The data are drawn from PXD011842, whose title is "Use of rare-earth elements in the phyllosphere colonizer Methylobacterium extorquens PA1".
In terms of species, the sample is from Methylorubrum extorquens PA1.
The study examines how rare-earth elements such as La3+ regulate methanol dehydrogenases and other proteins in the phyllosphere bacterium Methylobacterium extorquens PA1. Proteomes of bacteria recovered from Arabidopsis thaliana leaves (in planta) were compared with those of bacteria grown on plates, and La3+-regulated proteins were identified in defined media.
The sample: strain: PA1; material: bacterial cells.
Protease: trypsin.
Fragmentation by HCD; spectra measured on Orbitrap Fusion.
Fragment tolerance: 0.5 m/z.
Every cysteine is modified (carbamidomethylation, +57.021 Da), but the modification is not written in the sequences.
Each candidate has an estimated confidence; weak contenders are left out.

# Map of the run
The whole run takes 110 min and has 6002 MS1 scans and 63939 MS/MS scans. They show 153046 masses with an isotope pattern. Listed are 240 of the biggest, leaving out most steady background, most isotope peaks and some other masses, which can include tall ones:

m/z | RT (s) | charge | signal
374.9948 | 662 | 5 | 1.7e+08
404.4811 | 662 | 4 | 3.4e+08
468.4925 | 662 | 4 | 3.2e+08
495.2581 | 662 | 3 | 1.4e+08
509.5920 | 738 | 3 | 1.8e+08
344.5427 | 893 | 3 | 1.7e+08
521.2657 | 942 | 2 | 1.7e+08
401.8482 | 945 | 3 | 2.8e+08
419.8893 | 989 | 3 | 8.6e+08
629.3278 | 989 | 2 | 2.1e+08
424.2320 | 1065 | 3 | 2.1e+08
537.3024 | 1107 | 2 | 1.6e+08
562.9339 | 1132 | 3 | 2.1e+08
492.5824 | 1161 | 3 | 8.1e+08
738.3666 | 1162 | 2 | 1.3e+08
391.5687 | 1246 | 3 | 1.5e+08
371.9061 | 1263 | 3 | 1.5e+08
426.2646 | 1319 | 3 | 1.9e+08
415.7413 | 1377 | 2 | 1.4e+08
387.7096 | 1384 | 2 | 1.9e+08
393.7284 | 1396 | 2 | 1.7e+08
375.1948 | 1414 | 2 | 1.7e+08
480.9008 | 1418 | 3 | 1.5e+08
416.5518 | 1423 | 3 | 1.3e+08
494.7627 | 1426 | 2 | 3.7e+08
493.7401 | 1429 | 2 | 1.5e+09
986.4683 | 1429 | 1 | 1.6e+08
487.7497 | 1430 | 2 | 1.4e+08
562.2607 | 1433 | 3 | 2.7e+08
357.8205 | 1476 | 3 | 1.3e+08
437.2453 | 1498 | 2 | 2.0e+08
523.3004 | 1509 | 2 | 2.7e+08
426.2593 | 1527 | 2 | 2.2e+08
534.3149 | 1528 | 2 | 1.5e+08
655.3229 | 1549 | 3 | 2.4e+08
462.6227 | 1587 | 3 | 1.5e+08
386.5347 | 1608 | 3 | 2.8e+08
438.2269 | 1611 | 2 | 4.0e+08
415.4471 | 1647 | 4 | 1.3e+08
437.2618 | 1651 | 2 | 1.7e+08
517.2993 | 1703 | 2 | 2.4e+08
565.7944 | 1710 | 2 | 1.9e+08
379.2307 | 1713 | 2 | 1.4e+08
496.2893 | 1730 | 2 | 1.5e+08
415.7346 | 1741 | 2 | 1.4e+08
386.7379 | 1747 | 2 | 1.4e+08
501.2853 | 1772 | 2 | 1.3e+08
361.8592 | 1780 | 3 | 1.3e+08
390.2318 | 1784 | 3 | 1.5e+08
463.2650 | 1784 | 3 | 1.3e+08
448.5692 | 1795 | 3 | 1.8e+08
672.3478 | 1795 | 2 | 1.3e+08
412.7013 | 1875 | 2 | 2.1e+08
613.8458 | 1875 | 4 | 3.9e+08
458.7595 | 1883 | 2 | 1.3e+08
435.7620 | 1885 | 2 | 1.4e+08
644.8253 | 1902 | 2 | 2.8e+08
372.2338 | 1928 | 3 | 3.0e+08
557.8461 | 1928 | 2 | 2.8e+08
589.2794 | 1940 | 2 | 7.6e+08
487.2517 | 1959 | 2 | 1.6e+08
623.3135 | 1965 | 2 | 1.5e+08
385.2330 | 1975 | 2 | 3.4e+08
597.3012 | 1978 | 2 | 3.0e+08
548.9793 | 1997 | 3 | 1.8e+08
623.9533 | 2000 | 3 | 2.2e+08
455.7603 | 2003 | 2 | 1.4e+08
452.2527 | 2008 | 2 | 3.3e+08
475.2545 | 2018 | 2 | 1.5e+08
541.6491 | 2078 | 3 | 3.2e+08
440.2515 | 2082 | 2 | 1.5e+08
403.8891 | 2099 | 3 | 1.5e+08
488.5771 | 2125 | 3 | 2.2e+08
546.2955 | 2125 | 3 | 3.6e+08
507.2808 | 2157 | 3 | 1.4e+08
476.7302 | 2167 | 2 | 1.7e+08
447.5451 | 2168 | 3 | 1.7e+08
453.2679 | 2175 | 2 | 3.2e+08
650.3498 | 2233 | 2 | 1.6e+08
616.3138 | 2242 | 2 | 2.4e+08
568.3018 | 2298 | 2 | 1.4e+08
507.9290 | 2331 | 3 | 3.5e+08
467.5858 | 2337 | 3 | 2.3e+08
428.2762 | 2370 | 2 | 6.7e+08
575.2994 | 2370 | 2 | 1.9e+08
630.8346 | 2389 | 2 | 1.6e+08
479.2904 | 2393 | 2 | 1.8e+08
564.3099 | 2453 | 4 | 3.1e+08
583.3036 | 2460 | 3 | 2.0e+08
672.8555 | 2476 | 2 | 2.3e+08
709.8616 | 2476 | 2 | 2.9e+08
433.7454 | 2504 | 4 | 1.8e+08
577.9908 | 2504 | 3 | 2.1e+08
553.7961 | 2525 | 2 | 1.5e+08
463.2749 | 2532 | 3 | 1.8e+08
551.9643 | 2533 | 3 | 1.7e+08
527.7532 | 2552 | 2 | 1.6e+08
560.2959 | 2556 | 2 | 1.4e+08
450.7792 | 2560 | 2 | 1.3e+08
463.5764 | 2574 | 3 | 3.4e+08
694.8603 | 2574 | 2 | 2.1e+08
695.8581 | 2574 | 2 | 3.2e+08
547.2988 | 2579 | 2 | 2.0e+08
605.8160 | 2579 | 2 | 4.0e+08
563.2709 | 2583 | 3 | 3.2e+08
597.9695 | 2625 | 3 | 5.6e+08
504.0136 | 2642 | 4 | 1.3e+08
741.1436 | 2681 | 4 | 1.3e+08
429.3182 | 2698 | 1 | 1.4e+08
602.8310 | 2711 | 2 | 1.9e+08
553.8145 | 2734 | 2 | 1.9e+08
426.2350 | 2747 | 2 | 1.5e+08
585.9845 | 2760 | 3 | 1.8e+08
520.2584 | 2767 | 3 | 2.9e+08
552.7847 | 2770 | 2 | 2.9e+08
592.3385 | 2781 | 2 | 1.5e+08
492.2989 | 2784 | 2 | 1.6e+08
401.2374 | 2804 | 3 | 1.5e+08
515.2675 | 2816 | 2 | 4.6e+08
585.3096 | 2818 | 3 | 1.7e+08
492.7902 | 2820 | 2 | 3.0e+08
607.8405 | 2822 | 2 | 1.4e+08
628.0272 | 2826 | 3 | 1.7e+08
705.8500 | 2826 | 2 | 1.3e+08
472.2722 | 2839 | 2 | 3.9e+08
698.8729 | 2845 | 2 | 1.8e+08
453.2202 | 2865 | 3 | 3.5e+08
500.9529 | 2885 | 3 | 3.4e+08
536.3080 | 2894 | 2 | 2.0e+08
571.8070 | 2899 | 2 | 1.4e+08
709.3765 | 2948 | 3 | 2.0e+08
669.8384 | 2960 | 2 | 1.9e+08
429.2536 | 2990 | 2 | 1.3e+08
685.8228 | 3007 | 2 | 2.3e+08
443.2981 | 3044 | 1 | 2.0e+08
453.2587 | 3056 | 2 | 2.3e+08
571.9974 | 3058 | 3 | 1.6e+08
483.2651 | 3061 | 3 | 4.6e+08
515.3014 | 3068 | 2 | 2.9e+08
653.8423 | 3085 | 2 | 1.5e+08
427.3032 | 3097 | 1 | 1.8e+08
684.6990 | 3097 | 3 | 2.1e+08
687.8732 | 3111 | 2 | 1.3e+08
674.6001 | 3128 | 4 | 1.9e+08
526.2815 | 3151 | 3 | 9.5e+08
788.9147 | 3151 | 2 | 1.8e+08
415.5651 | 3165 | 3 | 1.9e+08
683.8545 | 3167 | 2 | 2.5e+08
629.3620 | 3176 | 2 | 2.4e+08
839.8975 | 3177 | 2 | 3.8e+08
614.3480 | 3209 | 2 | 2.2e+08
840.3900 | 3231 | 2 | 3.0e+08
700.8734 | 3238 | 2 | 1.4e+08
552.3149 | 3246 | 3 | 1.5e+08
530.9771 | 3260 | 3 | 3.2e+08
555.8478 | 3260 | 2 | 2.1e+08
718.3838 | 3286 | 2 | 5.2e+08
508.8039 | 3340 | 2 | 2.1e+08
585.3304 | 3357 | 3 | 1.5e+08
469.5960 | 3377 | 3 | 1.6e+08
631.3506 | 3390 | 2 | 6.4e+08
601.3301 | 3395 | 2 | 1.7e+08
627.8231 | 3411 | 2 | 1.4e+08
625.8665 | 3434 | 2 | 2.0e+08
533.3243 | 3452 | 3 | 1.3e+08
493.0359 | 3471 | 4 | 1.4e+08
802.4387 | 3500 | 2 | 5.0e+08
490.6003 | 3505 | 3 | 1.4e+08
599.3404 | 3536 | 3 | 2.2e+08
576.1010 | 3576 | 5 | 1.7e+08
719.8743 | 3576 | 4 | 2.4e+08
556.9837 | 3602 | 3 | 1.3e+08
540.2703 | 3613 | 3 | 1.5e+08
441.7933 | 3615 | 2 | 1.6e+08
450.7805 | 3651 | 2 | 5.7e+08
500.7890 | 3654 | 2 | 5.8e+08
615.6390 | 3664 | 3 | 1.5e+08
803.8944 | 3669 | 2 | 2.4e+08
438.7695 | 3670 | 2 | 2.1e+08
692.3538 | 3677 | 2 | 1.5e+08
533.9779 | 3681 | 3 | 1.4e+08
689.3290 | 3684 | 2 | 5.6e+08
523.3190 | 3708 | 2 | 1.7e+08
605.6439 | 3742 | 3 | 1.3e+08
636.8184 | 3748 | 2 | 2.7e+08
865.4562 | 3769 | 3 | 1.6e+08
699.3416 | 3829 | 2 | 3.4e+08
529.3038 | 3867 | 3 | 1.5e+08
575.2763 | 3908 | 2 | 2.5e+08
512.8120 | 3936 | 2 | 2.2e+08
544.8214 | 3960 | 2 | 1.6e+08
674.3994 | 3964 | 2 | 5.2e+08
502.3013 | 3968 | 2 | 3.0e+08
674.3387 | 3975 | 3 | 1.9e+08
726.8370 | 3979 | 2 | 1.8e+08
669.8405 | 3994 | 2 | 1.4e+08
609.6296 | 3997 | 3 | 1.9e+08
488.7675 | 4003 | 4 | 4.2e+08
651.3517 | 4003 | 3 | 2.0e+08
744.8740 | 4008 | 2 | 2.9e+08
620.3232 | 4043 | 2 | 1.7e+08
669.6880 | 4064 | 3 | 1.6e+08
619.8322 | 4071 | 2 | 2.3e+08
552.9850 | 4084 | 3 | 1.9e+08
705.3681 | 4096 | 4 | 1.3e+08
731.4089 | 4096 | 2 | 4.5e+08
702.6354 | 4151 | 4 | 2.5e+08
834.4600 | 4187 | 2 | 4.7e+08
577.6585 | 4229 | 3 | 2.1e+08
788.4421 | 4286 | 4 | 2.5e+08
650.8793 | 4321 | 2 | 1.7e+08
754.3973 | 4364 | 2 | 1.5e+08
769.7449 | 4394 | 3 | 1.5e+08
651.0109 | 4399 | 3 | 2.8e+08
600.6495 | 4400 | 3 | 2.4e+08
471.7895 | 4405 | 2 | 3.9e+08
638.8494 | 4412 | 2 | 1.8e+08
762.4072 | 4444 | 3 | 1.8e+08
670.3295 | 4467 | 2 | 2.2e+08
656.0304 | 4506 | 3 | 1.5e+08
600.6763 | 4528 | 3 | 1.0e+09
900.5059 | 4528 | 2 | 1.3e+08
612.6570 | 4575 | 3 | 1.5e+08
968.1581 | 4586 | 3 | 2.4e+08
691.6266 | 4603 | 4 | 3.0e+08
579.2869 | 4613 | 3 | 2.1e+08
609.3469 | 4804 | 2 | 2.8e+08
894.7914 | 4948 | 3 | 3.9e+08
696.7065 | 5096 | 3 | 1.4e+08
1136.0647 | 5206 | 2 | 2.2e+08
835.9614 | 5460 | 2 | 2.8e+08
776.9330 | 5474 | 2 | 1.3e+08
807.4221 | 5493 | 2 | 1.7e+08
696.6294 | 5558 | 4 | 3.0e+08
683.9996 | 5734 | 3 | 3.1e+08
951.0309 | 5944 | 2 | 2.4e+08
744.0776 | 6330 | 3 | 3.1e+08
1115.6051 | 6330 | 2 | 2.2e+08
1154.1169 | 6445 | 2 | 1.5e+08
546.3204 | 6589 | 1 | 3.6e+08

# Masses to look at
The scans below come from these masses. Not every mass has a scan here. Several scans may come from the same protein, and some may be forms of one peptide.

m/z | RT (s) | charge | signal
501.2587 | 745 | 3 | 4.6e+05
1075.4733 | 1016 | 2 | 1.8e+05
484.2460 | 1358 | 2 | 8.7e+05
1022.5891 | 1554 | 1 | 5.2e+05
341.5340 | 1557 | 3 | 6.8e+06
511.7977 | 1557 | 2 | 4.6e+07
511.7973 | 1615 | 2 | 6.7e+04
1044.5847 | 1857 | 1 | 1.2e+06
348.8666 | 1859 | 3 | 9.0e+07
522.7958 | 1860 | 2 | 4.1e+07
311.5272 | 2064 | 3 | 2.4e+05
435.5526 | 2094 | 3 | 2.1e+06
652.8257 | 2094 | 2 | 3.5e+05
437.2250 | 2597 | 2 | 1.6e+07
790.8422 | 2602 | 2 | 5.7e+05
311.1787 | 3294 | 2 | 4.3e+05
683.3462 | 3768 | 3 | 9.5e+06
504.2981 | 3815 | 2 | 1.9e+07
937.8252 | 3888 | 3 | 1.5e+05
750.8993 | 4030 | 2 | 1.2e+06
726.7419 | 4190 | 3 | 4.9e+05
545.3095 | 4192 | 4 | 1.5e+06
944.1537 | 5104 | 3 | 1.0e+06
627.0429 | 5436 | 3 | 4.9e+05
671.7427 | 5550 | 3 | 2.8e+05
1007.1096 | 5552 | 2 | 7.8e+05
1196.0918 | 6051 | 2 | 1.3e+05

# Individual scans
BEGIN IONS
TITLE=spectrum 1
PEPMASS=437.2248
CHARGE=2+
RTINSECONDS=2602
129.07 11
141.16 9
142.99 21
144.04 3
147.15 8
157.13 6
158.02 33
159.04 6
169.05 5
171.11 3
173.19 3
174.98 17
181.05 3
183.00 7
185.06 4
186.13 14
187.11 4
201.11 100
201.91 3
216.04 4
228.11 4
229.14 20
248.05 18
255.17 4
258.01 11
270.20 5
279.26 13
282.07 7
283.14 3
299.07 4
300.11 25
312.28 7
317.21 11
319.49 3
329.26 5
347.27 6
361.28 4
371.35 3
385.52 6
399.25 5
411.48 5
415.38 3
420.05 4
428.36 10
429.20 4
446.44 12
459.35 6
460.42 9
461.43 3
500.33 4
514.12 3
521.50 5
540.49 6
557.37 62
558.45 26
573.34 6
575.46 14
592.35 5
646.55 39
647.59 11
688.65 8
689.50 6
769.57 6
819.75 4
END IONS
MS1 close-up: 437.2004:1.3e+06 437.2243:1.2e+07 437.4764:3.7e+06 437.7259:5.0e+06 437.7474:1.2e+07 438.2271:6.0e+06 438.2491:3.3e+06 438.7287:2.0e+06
Match: [Carbamyl]-LAAEEAAR (very likely); or NAMPVWR (long shot)
Assignments (first sequence): 129.07 (a1), 174.98 (y1), 229.14 (y2-17), 317.21 (y3), 446.44 (y4), 557.37 (b5), 558.45 (b5 isotope), 575.46 (y5), 646.55 (y6), 647.59 (y6 isotope)

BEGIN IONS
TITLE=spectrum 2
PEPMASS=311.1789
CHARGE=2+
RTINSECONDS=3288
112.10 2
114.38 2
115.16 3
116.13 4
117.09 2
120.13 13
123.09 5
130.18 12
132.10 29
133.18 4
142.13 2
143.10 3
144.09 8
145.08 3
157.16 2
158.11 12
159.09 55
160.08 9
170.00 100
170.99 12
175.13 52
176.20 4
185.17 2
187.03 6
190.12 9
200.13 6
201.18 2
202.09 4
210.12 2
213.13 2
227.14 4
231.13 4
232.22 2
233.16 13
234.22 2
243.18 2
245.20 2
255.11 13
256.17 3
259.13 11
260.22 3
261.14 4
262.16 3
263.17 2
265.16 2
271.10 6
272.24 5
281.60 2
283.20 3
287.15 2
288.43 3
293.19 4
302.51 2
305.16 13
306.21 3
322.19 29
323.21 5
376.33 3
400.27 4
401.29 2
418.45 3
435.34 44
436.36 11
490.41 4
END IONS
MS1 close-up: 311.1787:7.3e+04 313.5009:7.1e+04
Match: unassigned

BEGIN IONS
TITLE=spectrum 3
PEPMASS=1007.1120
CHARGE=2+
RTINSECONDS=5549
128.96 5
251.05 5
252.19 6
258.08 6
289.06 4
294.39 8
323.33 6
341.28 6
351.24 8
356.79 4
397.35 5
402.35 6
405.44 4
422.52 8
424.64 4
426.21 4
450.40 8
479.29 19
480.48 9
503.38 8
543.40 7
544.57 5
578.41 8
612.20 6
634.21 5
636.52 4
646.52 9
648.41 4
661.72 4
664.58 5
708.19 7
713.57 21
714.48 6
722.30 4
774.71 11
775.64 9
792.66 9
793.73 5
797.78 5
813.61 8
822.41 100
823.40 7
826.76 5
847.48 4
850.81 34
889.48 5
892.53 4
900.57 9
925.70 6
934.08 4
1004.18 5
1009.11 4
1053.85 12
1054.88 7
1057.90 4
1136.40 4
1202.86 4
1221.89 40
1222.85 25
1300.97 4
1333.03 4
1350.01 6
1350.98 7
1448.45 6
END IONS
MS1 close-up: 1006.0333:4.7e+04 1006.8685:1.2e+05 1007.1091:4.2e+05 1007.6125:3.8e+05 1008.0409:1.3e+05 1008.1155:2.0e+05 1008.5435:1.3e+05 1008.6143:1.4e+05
Match: LTVGPPVQPAGAVLPLTLAAK (near certain)
Assignments: 402.35 (y4), 450.40 (b5-18), 503.38 (y5), 636.52 (a7), 646.52 (b7-18), 664.58 (b7), 713.57 (y7), 714.48 (y7 isotope), 774.71 (b8-18), 792.66 (b8), 793.73 (b8 isotope), 822.41 (y17^2), 826.76 (y8), 850.81 (y18^2), 889.48 (b9), 925.70 (y9), 1053.85 (y11), 1054.88 (y11 isotope), 1221.89 (y13), 1222.85 (y13 isotope), 1300.97 (b14), 1333.03 (y14-17), 1350.01 (y14)

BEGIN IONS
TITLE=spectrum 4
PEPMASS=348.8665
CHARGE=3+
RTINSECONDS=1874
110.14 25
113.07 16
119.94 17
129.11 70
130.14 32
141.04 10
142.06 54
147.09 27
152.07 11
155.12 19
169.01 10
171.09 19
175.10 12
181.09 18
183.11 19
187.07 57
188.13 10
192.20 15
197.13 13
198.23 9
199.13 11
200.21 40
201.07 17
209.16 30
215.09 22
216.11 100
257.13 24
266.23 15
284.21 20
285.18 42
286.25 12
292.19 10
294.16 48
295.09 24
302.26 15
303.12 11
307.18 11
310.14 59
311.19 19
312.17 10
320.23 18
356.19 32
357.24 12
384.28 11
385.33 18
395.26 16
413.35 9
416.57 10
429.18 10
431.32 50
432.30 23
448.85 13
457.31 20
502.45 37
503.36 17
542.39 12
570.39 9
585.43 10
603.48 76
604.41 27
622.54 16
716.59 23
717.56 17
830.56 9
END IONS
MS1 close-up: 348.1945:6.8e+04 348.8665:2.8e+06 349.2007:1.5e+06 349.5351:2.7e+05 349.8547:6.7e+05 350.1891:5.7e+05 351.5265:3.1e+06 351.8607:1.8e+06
Match: ITNLTAHFK (near certain)
Assignments: 110.14 (immonium H), 129.11 (y1-18), 147.09 (y1), 187.07 (a2), 197.13 (b2-18), 215.09 (b2), 216.11 (y3^2), 294.16 (y2), 302.26 (y5^2), 431.32 (y3), 502.45 (y4), 603.48 (y5), 604.41 (y5 isotope), 716.59 (y6), 830.56 (y7)

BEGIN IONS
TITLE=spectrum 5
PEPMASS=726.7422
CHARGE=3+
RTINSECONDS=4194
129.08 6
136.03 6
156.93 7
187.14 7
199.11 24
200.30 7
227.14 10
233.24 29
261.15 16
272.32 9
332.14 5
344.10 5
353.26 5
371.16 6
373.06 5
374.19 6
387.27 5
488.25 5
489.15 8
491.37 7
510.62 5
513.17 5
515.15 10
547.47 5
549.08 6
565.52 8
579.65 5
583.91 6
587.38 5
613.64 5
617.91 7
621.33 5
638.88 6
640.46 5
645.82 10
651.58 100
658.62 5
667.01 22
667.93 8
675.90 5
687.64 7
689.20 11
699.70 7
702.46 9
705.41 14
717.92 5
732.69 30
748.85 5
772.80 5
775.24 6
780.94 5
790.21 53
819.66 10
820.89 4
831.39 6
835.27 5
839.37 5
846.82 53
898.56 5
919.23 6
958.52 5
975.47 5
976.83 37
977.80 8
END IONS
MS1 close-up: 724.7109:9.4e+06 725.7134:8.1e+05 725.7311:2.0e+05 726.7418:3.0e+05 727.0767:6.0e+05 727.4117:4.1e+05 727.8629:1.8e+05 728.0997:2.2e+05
Match: ILPYLDMPLQHASPSVLKR (very likely)
Assignments: 136.03 (immonium Y), 199.11 (a2), 227.14 (b2), 515.15 (y4), 651.58 (y17^3), 667.01 (y12^2), 689.20 (y18^3), 732.69 (y13^2), 790.21 (y14^2), 846.82 (y15^2), 976.83 (y17^2)

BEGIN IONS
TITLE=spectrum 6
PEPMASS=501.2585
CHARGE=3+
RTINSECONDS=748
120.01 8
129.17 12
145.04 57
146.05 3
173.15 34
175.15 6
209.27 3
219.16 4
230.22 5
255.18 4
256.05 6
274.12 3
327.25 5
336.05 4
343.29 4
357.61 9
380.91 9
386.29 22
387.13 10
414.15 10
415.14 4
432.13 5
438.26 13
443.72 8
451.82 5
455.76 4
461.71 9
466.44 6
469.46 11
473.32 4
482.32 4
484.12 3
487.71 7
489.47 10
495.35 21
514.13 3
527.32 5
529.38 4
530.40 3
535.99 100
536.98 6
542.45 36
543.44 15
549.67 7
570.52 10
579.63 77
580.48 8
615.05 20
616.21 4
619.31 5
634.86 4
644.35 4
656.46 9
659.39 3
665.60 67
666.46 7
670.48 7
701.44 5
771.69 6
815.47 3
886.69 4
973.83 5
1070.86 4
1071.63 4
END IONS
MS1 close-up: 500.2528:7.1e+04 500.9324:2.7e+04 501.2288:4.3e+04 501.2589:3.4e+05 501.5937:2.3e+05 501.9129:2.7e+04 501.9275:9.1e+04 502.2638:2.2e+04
Match: TATASPSDTKGAAAPR (near certain)
Assignments: 145.04 (a2), 173.15 (b2), 175.15 (y1), 255.18 (y2-17), 274.12 (b3), 327.25 (b4-18), 343.29 (y3), 386.29 (y8^2), 414.15 (y4), 432.13 (b5), 443.72 (y9^2), 495.35 (prec-18^3), 529.38 (b6), 535.99 (y11^2), 542.45 (y6), 543.44 (y6 isotope), 570.52 (y12-18^2), 579.63 (y12^2), 615.05 (y13^2), 665.60 (y14^2), 670.48 (y7), 771.69 (y8), 886.69 (y9)

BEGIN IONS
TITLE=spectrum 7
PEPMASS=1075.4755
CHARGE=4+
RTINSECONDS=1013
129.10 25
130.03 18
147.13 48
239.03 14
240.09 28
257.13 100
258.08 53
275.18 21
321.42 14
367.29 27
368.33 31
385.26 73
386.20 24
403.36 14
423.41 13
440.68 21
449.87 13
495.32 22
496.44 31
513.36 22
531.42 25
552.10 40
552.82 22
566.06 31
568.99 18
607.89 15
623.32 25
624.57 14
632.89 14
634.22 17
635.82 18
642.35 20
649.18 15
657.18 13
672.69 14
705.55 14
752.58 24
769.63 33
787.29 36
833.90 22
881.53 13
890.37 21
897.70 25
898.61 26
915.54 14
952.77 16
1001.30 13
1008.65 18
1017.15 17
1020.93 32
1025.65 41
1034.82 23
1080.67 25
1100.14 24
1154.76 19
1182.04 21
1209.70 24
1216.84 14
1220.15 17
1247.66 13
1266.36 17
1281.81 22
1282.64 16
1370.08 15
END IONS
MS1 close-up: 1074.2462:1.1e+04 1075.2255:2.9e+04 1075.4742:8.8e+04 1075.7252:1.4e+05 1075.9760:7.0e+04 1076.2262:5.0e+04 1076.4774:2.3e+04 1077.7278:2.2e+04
Match: no confident match

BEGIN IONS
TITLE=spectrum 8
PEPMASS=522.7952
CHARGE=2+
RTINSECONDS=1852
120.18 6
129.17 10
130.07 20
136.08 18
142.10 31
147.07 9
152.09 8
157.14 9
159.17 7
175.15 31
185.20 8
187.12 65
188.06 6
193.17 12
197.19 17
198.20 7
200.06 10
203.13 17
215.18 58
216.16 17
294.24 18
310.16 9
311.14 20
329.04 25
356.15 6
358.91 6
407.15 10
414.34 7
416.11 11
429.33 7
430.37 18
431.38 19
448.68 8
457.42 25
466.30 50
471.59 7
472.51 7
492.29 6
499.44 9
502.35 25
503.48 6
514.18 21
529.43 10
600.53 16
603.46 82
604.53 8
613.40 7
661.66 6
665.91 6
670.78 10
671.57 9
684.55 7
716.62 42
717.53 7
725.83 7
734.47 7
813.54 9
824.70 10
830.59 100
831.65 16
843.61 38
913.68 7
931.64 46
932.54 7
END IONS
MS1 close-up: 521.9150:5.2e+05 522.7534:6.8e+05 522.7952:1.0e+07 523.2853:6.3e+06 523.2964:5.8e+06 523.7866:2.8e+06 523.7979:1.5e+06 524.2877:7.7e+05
The same neutral mass as scan 4, at another charge and at about the same time. Recurring here: that scan's b2, y2, y3, y4, y5, y6 and y7.
Match: ITNLTAHFK (near certain)
Assignments: 120.18 (immonium F), 129.17 (y1-18), 187.12 (a2), 197.19 (b2-18), 215.18 (b2), 294.24 (y2), 358.91 (y6^2), 416.11 (y7^2), 431.38 (y3), 466.30 (y8^2), 502.35 (y4), 503.48 (y4 isotope), 514.18 (prec-18^2), 603.46 (y5), 604.53 (y5 isotope), 716.62 (y6), 717.53 (y6 isotope), 734.47 (b7-17), 813.54 (y7-17), 830.59 (y7), 831.65 (y7 isotope), 913.68 (y8-18), 931.64 (y8), 932.54 (y8 isotope)

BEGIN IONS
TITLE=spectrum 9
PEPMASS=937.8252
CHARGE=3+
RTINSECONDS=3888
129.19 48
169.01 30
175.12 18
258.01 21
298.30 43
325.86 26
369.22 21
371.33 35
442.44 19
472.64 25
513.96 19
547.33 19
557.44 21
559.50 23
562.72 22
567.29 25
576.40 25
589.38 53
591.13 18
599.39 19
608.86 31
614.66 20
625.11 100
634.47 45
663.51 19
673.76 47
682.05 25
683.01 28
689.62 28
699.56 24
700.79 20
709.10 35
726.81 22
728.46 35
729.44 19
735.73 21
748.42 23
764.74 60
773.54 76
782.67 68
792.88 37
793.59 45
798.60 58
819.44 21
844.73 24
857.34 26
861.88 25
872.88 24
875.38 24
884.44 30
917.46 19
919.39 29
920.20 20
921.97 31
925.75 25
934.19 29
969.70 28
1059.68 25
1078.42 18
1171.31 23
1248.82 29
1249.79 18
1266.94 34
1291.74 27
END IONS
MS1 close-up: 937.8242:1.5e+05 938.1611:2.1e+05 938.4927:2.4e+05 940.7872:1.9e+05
Match: MDQVRPAPPGQAPAEPSLGALNGSVPVR (very likely)
Assignments: 175.12 (y1), 371.33 (y3), 557.44 (y5), 589.38 (b11^2), 614.66 (y6), 625.11 (b12^2), 673.76 (b13^2), 699.56 (a6), 709.10 (b14^2), 728.46 (y7), 729.44 (y7 isotope), 764.74 (b15-18^2), 773.54 (b15^2), 782.67 (y16^2), 798.60 (b7), 921.97 (b18^2), 969.70 (y10), 1248.82 (b12 or y13-18), 1266.94 (y13)

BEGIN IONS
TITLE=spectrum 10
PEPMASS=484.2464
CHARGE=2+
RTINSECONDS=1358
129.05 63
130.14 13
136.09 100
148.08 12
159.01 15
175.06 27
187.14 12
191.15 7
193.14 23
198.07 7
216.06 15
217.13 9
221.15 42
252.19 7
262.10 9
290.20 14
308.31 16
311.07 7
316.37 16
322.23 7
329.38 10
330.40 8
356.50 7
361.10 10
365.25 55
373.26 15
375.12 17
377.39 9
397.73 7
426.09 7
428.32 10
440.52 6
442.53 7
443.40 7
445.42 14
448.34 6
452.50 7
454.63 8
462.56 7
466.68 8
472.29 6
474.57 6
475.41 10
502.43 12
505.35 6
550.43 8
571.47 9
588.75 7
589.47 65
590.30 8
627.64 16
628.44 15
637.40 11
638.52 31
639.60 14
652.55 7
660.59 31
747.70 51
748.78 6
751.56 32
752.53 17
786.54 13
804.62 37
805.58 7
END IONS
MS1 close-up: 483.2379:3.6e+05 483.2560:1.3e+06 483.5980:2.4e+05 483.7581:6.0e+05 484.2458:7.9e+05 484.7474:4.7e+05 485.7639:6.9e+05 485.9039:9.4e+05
Match: YGSASEVVR (near certain)
Assignments: 175.06 (y1), 193.14 (a2), 221.15 (b2), 290.20 (b3-18), 308.31 (b3), 356.50 (y3-17), 373.26 (y3), 448.34 (b5-18), 475.41 (prec-18^2), 502.43 (y4), 571.47 (y5-18), 589.47 (y5), 590.30 (y5 isotope), 660.59 (y6), 747.70 (y7), 748.78 (y7 isotope), 786.54 (y8-18), 804.62 (y8), 805.58 (y8 isotope)

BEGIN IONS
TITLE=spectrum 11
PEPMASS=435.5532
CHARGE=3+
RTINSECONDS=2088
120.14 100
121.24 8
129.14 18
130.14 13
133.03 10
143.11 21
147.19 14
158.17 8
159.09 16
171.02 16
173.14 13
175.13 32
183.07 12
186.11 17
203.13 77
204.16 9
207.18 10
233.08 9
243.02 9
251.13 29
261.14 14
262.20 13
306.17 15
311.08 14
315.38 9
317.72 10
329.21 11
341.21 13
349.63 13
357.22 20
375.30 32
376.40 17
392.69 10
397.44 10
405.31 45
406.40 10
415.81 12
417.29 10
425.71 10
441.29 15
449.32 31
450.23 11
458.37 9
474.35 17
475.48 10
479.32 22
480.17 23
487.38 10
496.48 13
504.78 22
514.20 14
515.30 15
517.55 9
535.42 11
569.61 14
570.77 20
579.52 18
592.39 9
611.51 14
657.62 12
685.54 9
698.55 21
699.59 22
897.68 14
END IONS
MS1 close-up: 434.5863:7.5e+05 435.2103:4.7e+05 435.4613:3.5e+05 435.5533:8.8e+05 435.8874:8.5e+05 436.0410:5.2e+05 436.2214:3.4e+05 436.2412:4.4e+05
Match: FMEAQSHVSLR (near certain)
Assignments: 120.14 (immonium F), 158.17 (y1-17), 175.13 (y1), 261.14 (b2-18), 306.17 (y5^2), 375.30 (y3), 449.32 (y8^2), 474.35 (y4), 479.32 (b4), 579.52 (y10^2), 611.51 (y5)

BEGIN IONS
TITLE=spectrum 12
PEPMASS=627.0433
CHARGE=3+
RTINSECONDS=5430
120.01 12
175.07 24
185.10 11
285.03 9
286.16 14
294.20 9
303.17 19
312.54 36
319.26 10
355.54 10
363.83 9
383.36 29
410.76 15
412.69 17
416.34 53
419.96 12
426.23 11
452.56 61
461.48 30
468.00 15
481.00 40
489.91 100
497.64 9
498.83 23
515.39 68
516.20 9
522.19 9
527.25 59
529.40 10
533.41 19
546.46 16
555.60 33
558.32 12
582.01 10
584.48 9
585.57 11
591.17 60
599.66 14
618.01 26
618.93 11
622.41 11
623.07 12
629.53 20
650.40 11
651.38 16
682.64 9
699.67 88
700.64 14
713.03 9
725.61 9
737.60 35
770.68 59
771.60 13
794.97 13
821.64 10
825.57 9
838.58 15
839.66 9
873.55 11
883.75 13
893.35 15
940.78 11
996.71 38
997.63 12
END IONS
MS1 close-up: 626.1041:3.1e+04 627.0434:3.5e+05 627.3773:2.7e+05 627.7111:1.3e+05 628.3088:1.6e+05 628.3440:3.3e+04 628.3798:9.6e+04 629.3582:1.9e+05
Match: RLDAAPLTTGLAALVLQR (near certain)
Assignments: 175.07 (y1), 303.17 (y2), 416.34 (y3), 419.96 (b8^2), 461.48 (b9-18^2), 489.91 (b10-18^2), 498.83 (b10^2), 515.39 (y4), 516.20 (y4 isotope), 527.25 (b5), 555.60 (b11^2), 582.01 (b12-18^2), 591.17 (b12^2), 699.67 (y6), 700.64 (y6 isotope), 737.60 (b7), 770.68 (y7), 771.60 (y7 isotope), 838.58 (b8), 839.66 (b8 isotope), 883.75 (y8), 940.78 (y9), 996.71 (b10), 997.63 (b10 isotope)

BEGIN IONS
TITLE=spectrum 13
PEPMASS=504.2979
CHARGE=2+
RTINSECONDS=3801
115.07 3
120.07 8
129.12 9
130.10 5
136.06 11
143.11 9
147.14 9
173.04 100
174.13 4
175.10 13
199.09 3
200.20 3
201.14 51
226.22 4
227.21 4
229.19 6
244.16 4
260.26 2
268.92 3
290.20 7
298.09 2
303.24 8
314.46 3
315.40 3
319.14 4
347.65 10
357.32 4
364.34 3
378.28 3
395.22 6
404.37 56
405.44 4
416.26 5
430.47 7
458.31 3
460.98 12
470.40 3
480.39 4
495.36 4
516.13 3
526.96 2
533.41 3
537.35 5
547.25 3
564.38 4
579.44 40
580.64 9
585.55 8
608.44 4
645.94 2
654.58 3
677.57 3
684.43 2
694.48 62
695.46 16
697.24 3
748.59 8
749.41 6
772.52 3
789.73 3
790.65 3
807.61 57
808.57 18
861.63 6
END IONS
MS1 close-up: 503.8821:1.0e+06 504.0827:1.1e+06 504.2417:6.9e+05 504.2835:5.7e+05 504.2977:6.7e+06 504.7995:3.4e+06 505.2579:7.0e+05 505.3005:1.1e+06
Match: SLLDYLKR (near certain)
Assignments: 136.06 (immonium Y), 173.04 (a2), 175.10 (y1), 201.14 (b2), 290.20 (y4^2), 303.24 (y2), 347.65 (y5^2), 404.37 (y6^2), 416.26 (y3), 460.98 (y7^2), 564.38 (a5), 579.44 (y4), 580.64 (y4 isotope), 694.48 (y5), 695.46 (y5 isotope), 807.61 (y6), 808.57 (y6 isotope)

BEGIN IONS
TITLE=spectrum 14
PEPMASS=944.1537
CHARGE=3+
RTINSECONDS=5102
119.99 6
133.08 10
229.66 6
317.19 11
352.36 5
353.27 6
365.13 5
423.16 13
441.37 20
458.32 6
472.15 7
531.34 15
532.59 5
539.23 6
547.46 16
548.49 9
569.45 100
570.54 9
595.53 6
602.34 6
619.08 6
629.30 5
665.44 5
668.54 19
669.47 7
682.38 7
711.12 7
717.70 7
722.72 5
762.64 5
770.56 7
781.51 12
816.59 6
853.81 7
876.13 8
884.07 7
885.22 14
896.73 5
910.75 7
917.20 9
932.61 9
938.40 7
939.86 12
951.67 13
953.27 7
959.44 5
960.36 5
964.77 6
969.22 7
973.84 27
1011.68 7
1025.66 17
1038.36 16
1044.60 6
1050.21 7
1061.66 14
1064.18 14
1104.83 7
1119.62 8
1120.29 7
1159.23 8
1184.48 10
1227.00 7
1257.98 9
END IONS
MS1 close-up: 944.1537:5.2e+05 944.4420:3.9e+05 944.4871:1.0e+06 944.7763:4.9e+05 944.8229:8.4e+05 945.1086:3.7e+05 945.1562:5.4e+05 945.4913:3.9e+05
Match: VGCFEYEPVRGATANDLGLLVPPEVK (near certain)
Assignments: 317.19 (b3), 569.45 (y5), 570.54 (y5 isotope), 668.54 (y6), 669.47 (y6 isotope), 781.51 (y7), 884.07 (b16^2), 885.22 (b7), 938.40 (prec-18^3), 951.67 (y9), 969.22 (b18^2), 973.84 (y19^2), 1025.66 (b19^2), 1038.36 (y20^2), 1119.62 (y21^2), 1184.48 (y22^2), 1257.98 (y23^2)

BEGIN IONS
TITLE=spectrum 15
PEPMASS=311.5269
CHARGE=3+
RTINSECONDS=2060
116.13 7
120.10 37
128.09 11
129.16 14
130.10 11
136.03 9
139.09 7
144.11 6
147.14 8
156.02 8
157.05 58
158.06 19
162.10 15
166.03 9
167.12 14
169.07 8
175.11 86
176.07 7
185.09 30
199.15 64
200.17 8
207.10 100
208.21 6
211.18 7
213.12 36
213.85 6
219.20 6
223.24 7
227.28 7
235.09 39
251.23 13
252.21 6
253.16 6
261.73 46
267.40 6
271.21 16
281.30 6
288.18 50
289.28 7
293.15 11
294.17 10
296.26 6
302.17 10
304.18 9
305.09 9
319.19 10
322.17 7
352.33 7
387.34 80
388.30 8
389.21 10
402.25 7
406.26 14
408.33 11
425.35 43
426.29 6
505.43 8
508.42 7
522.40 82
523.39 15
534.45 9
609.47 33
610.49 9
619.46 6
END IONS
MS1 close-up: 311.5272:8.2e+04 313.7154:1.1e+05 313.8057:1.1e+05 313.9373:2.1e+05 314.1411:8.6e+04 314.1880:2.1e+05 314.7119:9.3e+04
Match: LLPSPHLR (near certain)
Assignments: 175.11 (y1), 227.28 (b2), 261.73 (y4^2), 271.21 (y2-17), 288.18 (y2), 408.33 (y3-17), 425.35 (y3), 426.29 (y3 isotope), 508.42 (b5), 522.40 (y4), 523.39 (y4 isotope), 609.47 (y5), 610.49 (y5 isotope)

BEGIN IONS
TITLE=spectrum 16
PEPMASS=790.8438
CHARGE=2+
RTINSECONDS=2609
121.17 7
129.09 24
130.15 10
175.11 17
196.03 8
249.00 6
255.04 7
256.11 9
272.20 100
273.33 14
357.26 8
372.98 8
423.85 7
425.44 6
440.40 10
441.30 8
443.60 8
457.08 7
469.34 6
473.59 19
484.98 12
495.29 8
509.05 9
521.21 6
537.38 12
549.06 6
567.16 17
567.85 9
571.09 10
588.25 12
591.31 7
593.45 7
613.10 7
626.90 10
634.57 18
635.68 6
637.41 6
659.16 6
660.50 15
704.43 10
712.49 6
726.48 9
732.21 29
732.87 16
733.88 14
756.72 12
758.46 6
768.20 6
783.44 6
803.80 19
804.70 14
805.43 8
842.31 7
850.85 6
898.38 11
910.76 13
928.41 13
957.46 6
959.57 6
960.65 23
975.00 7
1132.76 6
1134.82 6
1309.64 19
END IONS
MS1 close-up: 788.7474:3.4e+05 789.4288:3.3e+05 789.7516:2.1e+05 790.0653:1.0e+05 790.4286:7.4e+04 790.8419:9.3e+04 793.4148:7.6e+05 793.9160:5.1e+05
Match: unidentified

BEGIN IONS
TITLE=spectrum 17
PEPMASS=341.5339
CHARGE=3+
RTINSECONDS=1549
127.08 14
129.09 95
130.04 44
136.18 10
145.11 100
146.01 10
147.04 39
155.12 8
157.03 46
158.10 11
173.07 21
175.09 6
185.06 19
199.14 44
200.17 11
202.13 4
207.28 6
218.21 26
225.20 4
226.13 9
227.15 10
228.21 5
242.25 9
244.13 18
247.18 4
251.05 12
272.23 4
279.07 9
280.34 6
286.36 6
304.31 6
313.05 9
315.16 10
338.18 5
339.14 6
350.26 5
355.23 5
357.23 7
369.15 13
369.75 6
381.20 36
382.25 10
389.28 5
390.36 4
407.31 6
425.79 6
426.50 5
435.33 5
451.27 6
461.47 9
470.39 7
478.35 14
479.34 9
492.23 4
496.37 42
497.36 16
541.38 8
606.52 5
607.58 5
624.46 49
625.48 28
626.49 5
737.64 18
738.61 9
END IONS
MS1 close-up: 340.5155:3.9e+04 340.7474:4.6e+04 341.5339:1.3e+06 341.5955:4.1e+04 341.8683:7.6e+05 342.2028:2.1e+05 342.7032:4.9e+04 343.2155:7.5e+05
Match: TALIKDYAK (near certain)
Assignments: 129.09 (y1-18), 136.18 (immonium Y), 145.11 (a2), 147.04 (y1), 155.12 (b2-18), 173.07 (b2), 218.21 (y2), 286.36 (b3), 313.05 (y5^2 or b6-18^2), 369.15 (y6^2), 381.20 (y3), 382.25 (y3 isotope), 425.79 (y7^2), 461.47 (y8^2), 496.37 (y4), 497.36 (y4 isotope), 624.46 (y5), 737.64 (y6), 738.61 (y6 isotope)

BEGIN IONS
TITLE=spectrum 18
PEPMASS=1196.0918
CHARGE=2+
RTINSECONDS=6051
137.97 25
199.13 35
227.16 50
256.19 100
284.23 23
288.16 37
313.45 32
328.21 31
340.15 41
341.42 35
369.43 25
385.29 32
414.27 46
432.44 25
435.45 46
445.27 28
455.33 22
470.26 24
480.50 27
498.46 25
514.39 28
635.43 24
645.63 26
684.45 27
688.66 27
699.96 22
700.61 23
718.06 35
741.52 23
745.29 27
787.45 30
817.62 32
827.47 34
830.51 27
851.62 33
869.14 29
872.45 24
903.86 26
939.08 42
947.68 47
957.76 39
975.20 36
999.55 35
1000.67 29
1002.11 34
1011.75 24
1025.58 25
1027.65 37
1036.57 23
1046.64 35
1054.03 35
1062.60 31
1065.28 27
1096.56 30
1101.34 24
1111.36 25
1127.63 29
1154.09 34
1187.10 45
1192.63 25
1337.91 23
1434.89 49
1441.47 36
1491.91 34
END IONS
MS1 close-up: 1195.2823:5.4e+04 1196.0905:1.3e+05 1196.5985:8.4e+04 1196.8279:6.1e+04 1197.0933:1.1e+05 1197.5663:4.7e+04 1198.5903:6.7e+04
Match: AALIEGEESGPPELFDTEAFLR (near certain)
Assignments: 256.19 (b3), 288.16 (y2), 341.42 (a4), 369.43 (b4), 435.45 (y3), 480.50 (b5-18), 498.46 (b5), 635.43 (y5), 684.45 (b7), 718.06 (y12^2), 851.62 (y7), 872.45 (a9), 947.68 (y17^2), 957.76 (b10), 1036.57 (b11-18), 1187.10 (prec-18^2), 1337.91 (y11), 1434.89 (y12), 1491.91 (y13)

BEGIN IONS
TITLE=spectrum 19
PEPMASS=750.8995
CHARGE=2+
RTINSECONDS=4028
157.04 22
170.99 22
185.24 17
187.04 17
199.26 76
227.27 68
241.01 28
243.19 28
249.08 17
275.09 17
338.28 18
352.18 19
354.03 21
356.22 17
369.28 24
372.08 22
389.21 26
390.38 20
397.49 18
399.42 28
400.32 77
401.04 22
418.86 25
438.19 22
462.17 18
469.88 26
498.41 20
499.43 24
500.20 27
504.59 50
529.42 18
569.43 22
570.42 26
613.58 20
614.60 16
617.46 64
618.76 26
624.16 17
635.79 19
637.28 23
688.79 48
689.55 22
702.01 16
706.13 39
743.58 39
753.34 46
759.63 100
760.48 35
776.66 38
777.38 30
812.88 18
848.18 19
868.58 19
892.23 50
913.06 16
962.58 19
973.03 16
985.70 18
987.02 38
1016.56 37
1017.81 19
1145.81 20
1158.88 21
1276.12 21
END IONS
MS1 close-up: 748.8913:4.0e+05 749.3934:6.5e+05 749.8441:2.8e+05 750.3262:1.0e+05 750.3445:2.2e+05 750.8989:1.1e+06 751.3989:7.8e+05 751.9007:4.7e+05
Match: LLEEQEAALDTLR (near certain)
Assignments: 199.26 (a2), 227.27 (b2), 338.28 (b3-18), 356.22 (b3), 389.21 (y3), 504.59 (y4), 613.58 (b5), 617.46 (y5), 688.79 (y6), 759.63 (y7), 760.48 (y7 isotope), 1016.56 (y9), 1145.81 (y10)

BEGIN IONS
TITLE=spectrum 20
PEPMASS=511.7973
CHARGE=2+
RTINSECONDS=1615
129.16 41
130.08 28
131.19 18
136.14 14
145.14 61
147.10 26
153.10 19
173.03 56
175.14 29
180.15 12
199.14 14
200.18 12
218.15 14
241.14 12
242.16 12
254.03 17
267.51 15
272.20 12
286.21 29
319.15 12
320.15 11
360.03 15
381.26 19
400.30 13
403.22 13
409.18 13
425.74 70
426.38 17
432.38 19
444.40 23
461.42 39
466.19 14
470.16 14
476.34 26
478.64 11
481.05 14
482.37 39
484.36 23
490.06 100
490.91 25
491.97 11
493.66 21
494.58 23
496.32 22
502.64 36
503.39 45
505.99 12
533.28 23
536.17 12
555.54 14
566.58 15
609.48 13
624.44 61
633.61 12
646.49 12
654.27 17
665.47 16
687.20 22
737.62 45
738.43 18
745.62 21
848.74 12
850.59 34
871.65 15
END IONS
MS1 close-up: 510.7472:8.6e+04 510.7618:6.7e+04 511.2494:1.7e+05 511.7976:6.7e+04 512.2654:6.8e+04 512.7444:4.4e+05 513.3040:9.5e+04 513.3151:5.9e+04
The same neutral mass as scan 17, at another charge. The peaks in common include scan 17's y1, y2, y3, y4, y5, y6, y7^2 and y8^2.
Match: TALIKDYAK (near certain)
Assignments: 129.16 (y1-18), 136.14 (immonium Y), 145.14 (a2), 147.10 (y1), 173.03 (b2), 218.15 (y2), 286.21 (b3), 381.26 (y3), 425.74 (y7^2), 461.42 (y8^2), 496.32 (y4), 502.64 (prec-18^2), 624.44 (y5), 737.62 (y6), 738.43 (y6 isotope), 850.59 (y7)

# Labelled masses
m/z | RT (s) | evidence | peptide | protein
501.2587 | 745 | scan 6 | TATASPSDTKGAAAPR | rimO
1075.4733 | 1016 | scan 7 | not assigned | -
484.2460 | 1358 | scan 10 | YGSASEVVR | Putative addiction module antidote protein, CopG/Arc/MetJ family (B7KUF3)
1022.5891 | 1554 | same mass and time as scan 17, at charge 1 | TALIKDYAK | rpsO
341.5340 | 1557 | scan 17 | TALIKDYAK | rpsO
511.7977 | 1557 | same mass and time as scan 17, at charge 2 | TALIKDYAK | rpsO
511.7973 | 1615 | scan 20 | TALIKDYAK | rpsO
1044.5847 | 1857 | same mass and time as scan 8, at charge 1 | ITNLTAHFK | rpsO
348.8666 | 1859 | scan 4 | ITNLTAHFK | rpsO
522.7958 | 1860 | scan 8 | ITNLTAHFK | rpsO
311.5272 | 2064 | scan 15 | LLPSPHLR | AsmA domain-containing protein (B7KZ29)
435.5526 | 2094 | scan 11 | FMEAQSHVSLR | rimO
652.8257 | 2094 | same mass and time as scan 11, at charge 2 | FMEAQSHVSLR | rimO
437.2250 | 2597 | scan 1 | [Carbamyl]-LAAEEAAR | AsmA domain-containing protein (B7KZ29)
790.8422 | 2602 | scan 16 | not assigned | -
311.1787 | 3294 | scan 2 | not assigned | -
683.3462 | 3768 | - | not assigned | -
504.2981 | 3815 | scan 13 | SLLDYLKR | rpsO
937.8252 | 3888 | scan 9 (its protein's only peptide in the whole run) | MDQVRPAPPGQAPAEPSLGALNGSVPVR | mntH (rests on one peptide)
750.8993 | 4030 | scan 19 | LLEEQEAALDTLR | Putative addiction module antidote protein, CopG/Arc/MetJ family (B7KUF3)
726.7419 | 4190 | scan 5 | ILPYLDMPLQHASPSVLKR | rimO
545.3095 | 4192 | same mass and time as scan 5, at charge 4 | ILPYLDMPLQHASPSVLKR | rimO
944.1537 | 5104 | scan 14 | VGCFEYEPVRGATANDLGLLVPPEVK | rimO
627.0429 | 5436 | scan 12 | RLDAAPLTTGLAALVLQR | AsmA domain-containing protein (B7KZ29)
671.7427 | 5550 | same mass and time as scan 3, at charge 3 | LTVGPPVQPAGAVLPLTLAAK | AsmA domain-containing protein (B7KZ29)
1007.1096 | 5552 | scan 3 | LTVGPPVQPAGAVLPLTLAAK | AsmA domain-containing protein (B7KZ29)
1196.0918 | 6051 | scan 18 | AALIEGEESGPPELFDTEAFLR | Putative addiction module antidote protein, CopG/Arc/MetJ family (B7KUF3)

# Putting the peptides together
- Scans 1, 3, 12 and 15: 4 peptides of AsmA domain-containing protein (Mchl_0365, B7KZ29, Methylorubrum extorquens). These scans cover residues 57-64, 243-263, 1069-1086 and 1115-1122 of its 1175 residues.
- Scans 4, 8, 13, 17 and 20: 3 peptides of Small ribosomal subunit protein uS15 (rpsO, A9W8P9, Methylorubrum extorquens). These scans cover residues 9-17, 36-44 and 65-72 of its 89 residues.
- Scans 5, 6, 11 and 14: 4 peptides of Ribosomal protein uS12 methylthiotransferase RimO (rimO, A9W8D2, Methylorubrum extorquens). These scans cover residues 2-17, 263-281, 338-363 and 370-380 of its 448 residues.
- Scans 10, 18 and 19: 3 peptides of Putative addiction module antidote protein, CopG/Arc/MetJ family (Mchl_1795, B7KUF3, Methylorubrum extorquens). These scans cover residues 26-34 and 39-73 of its 82 residues.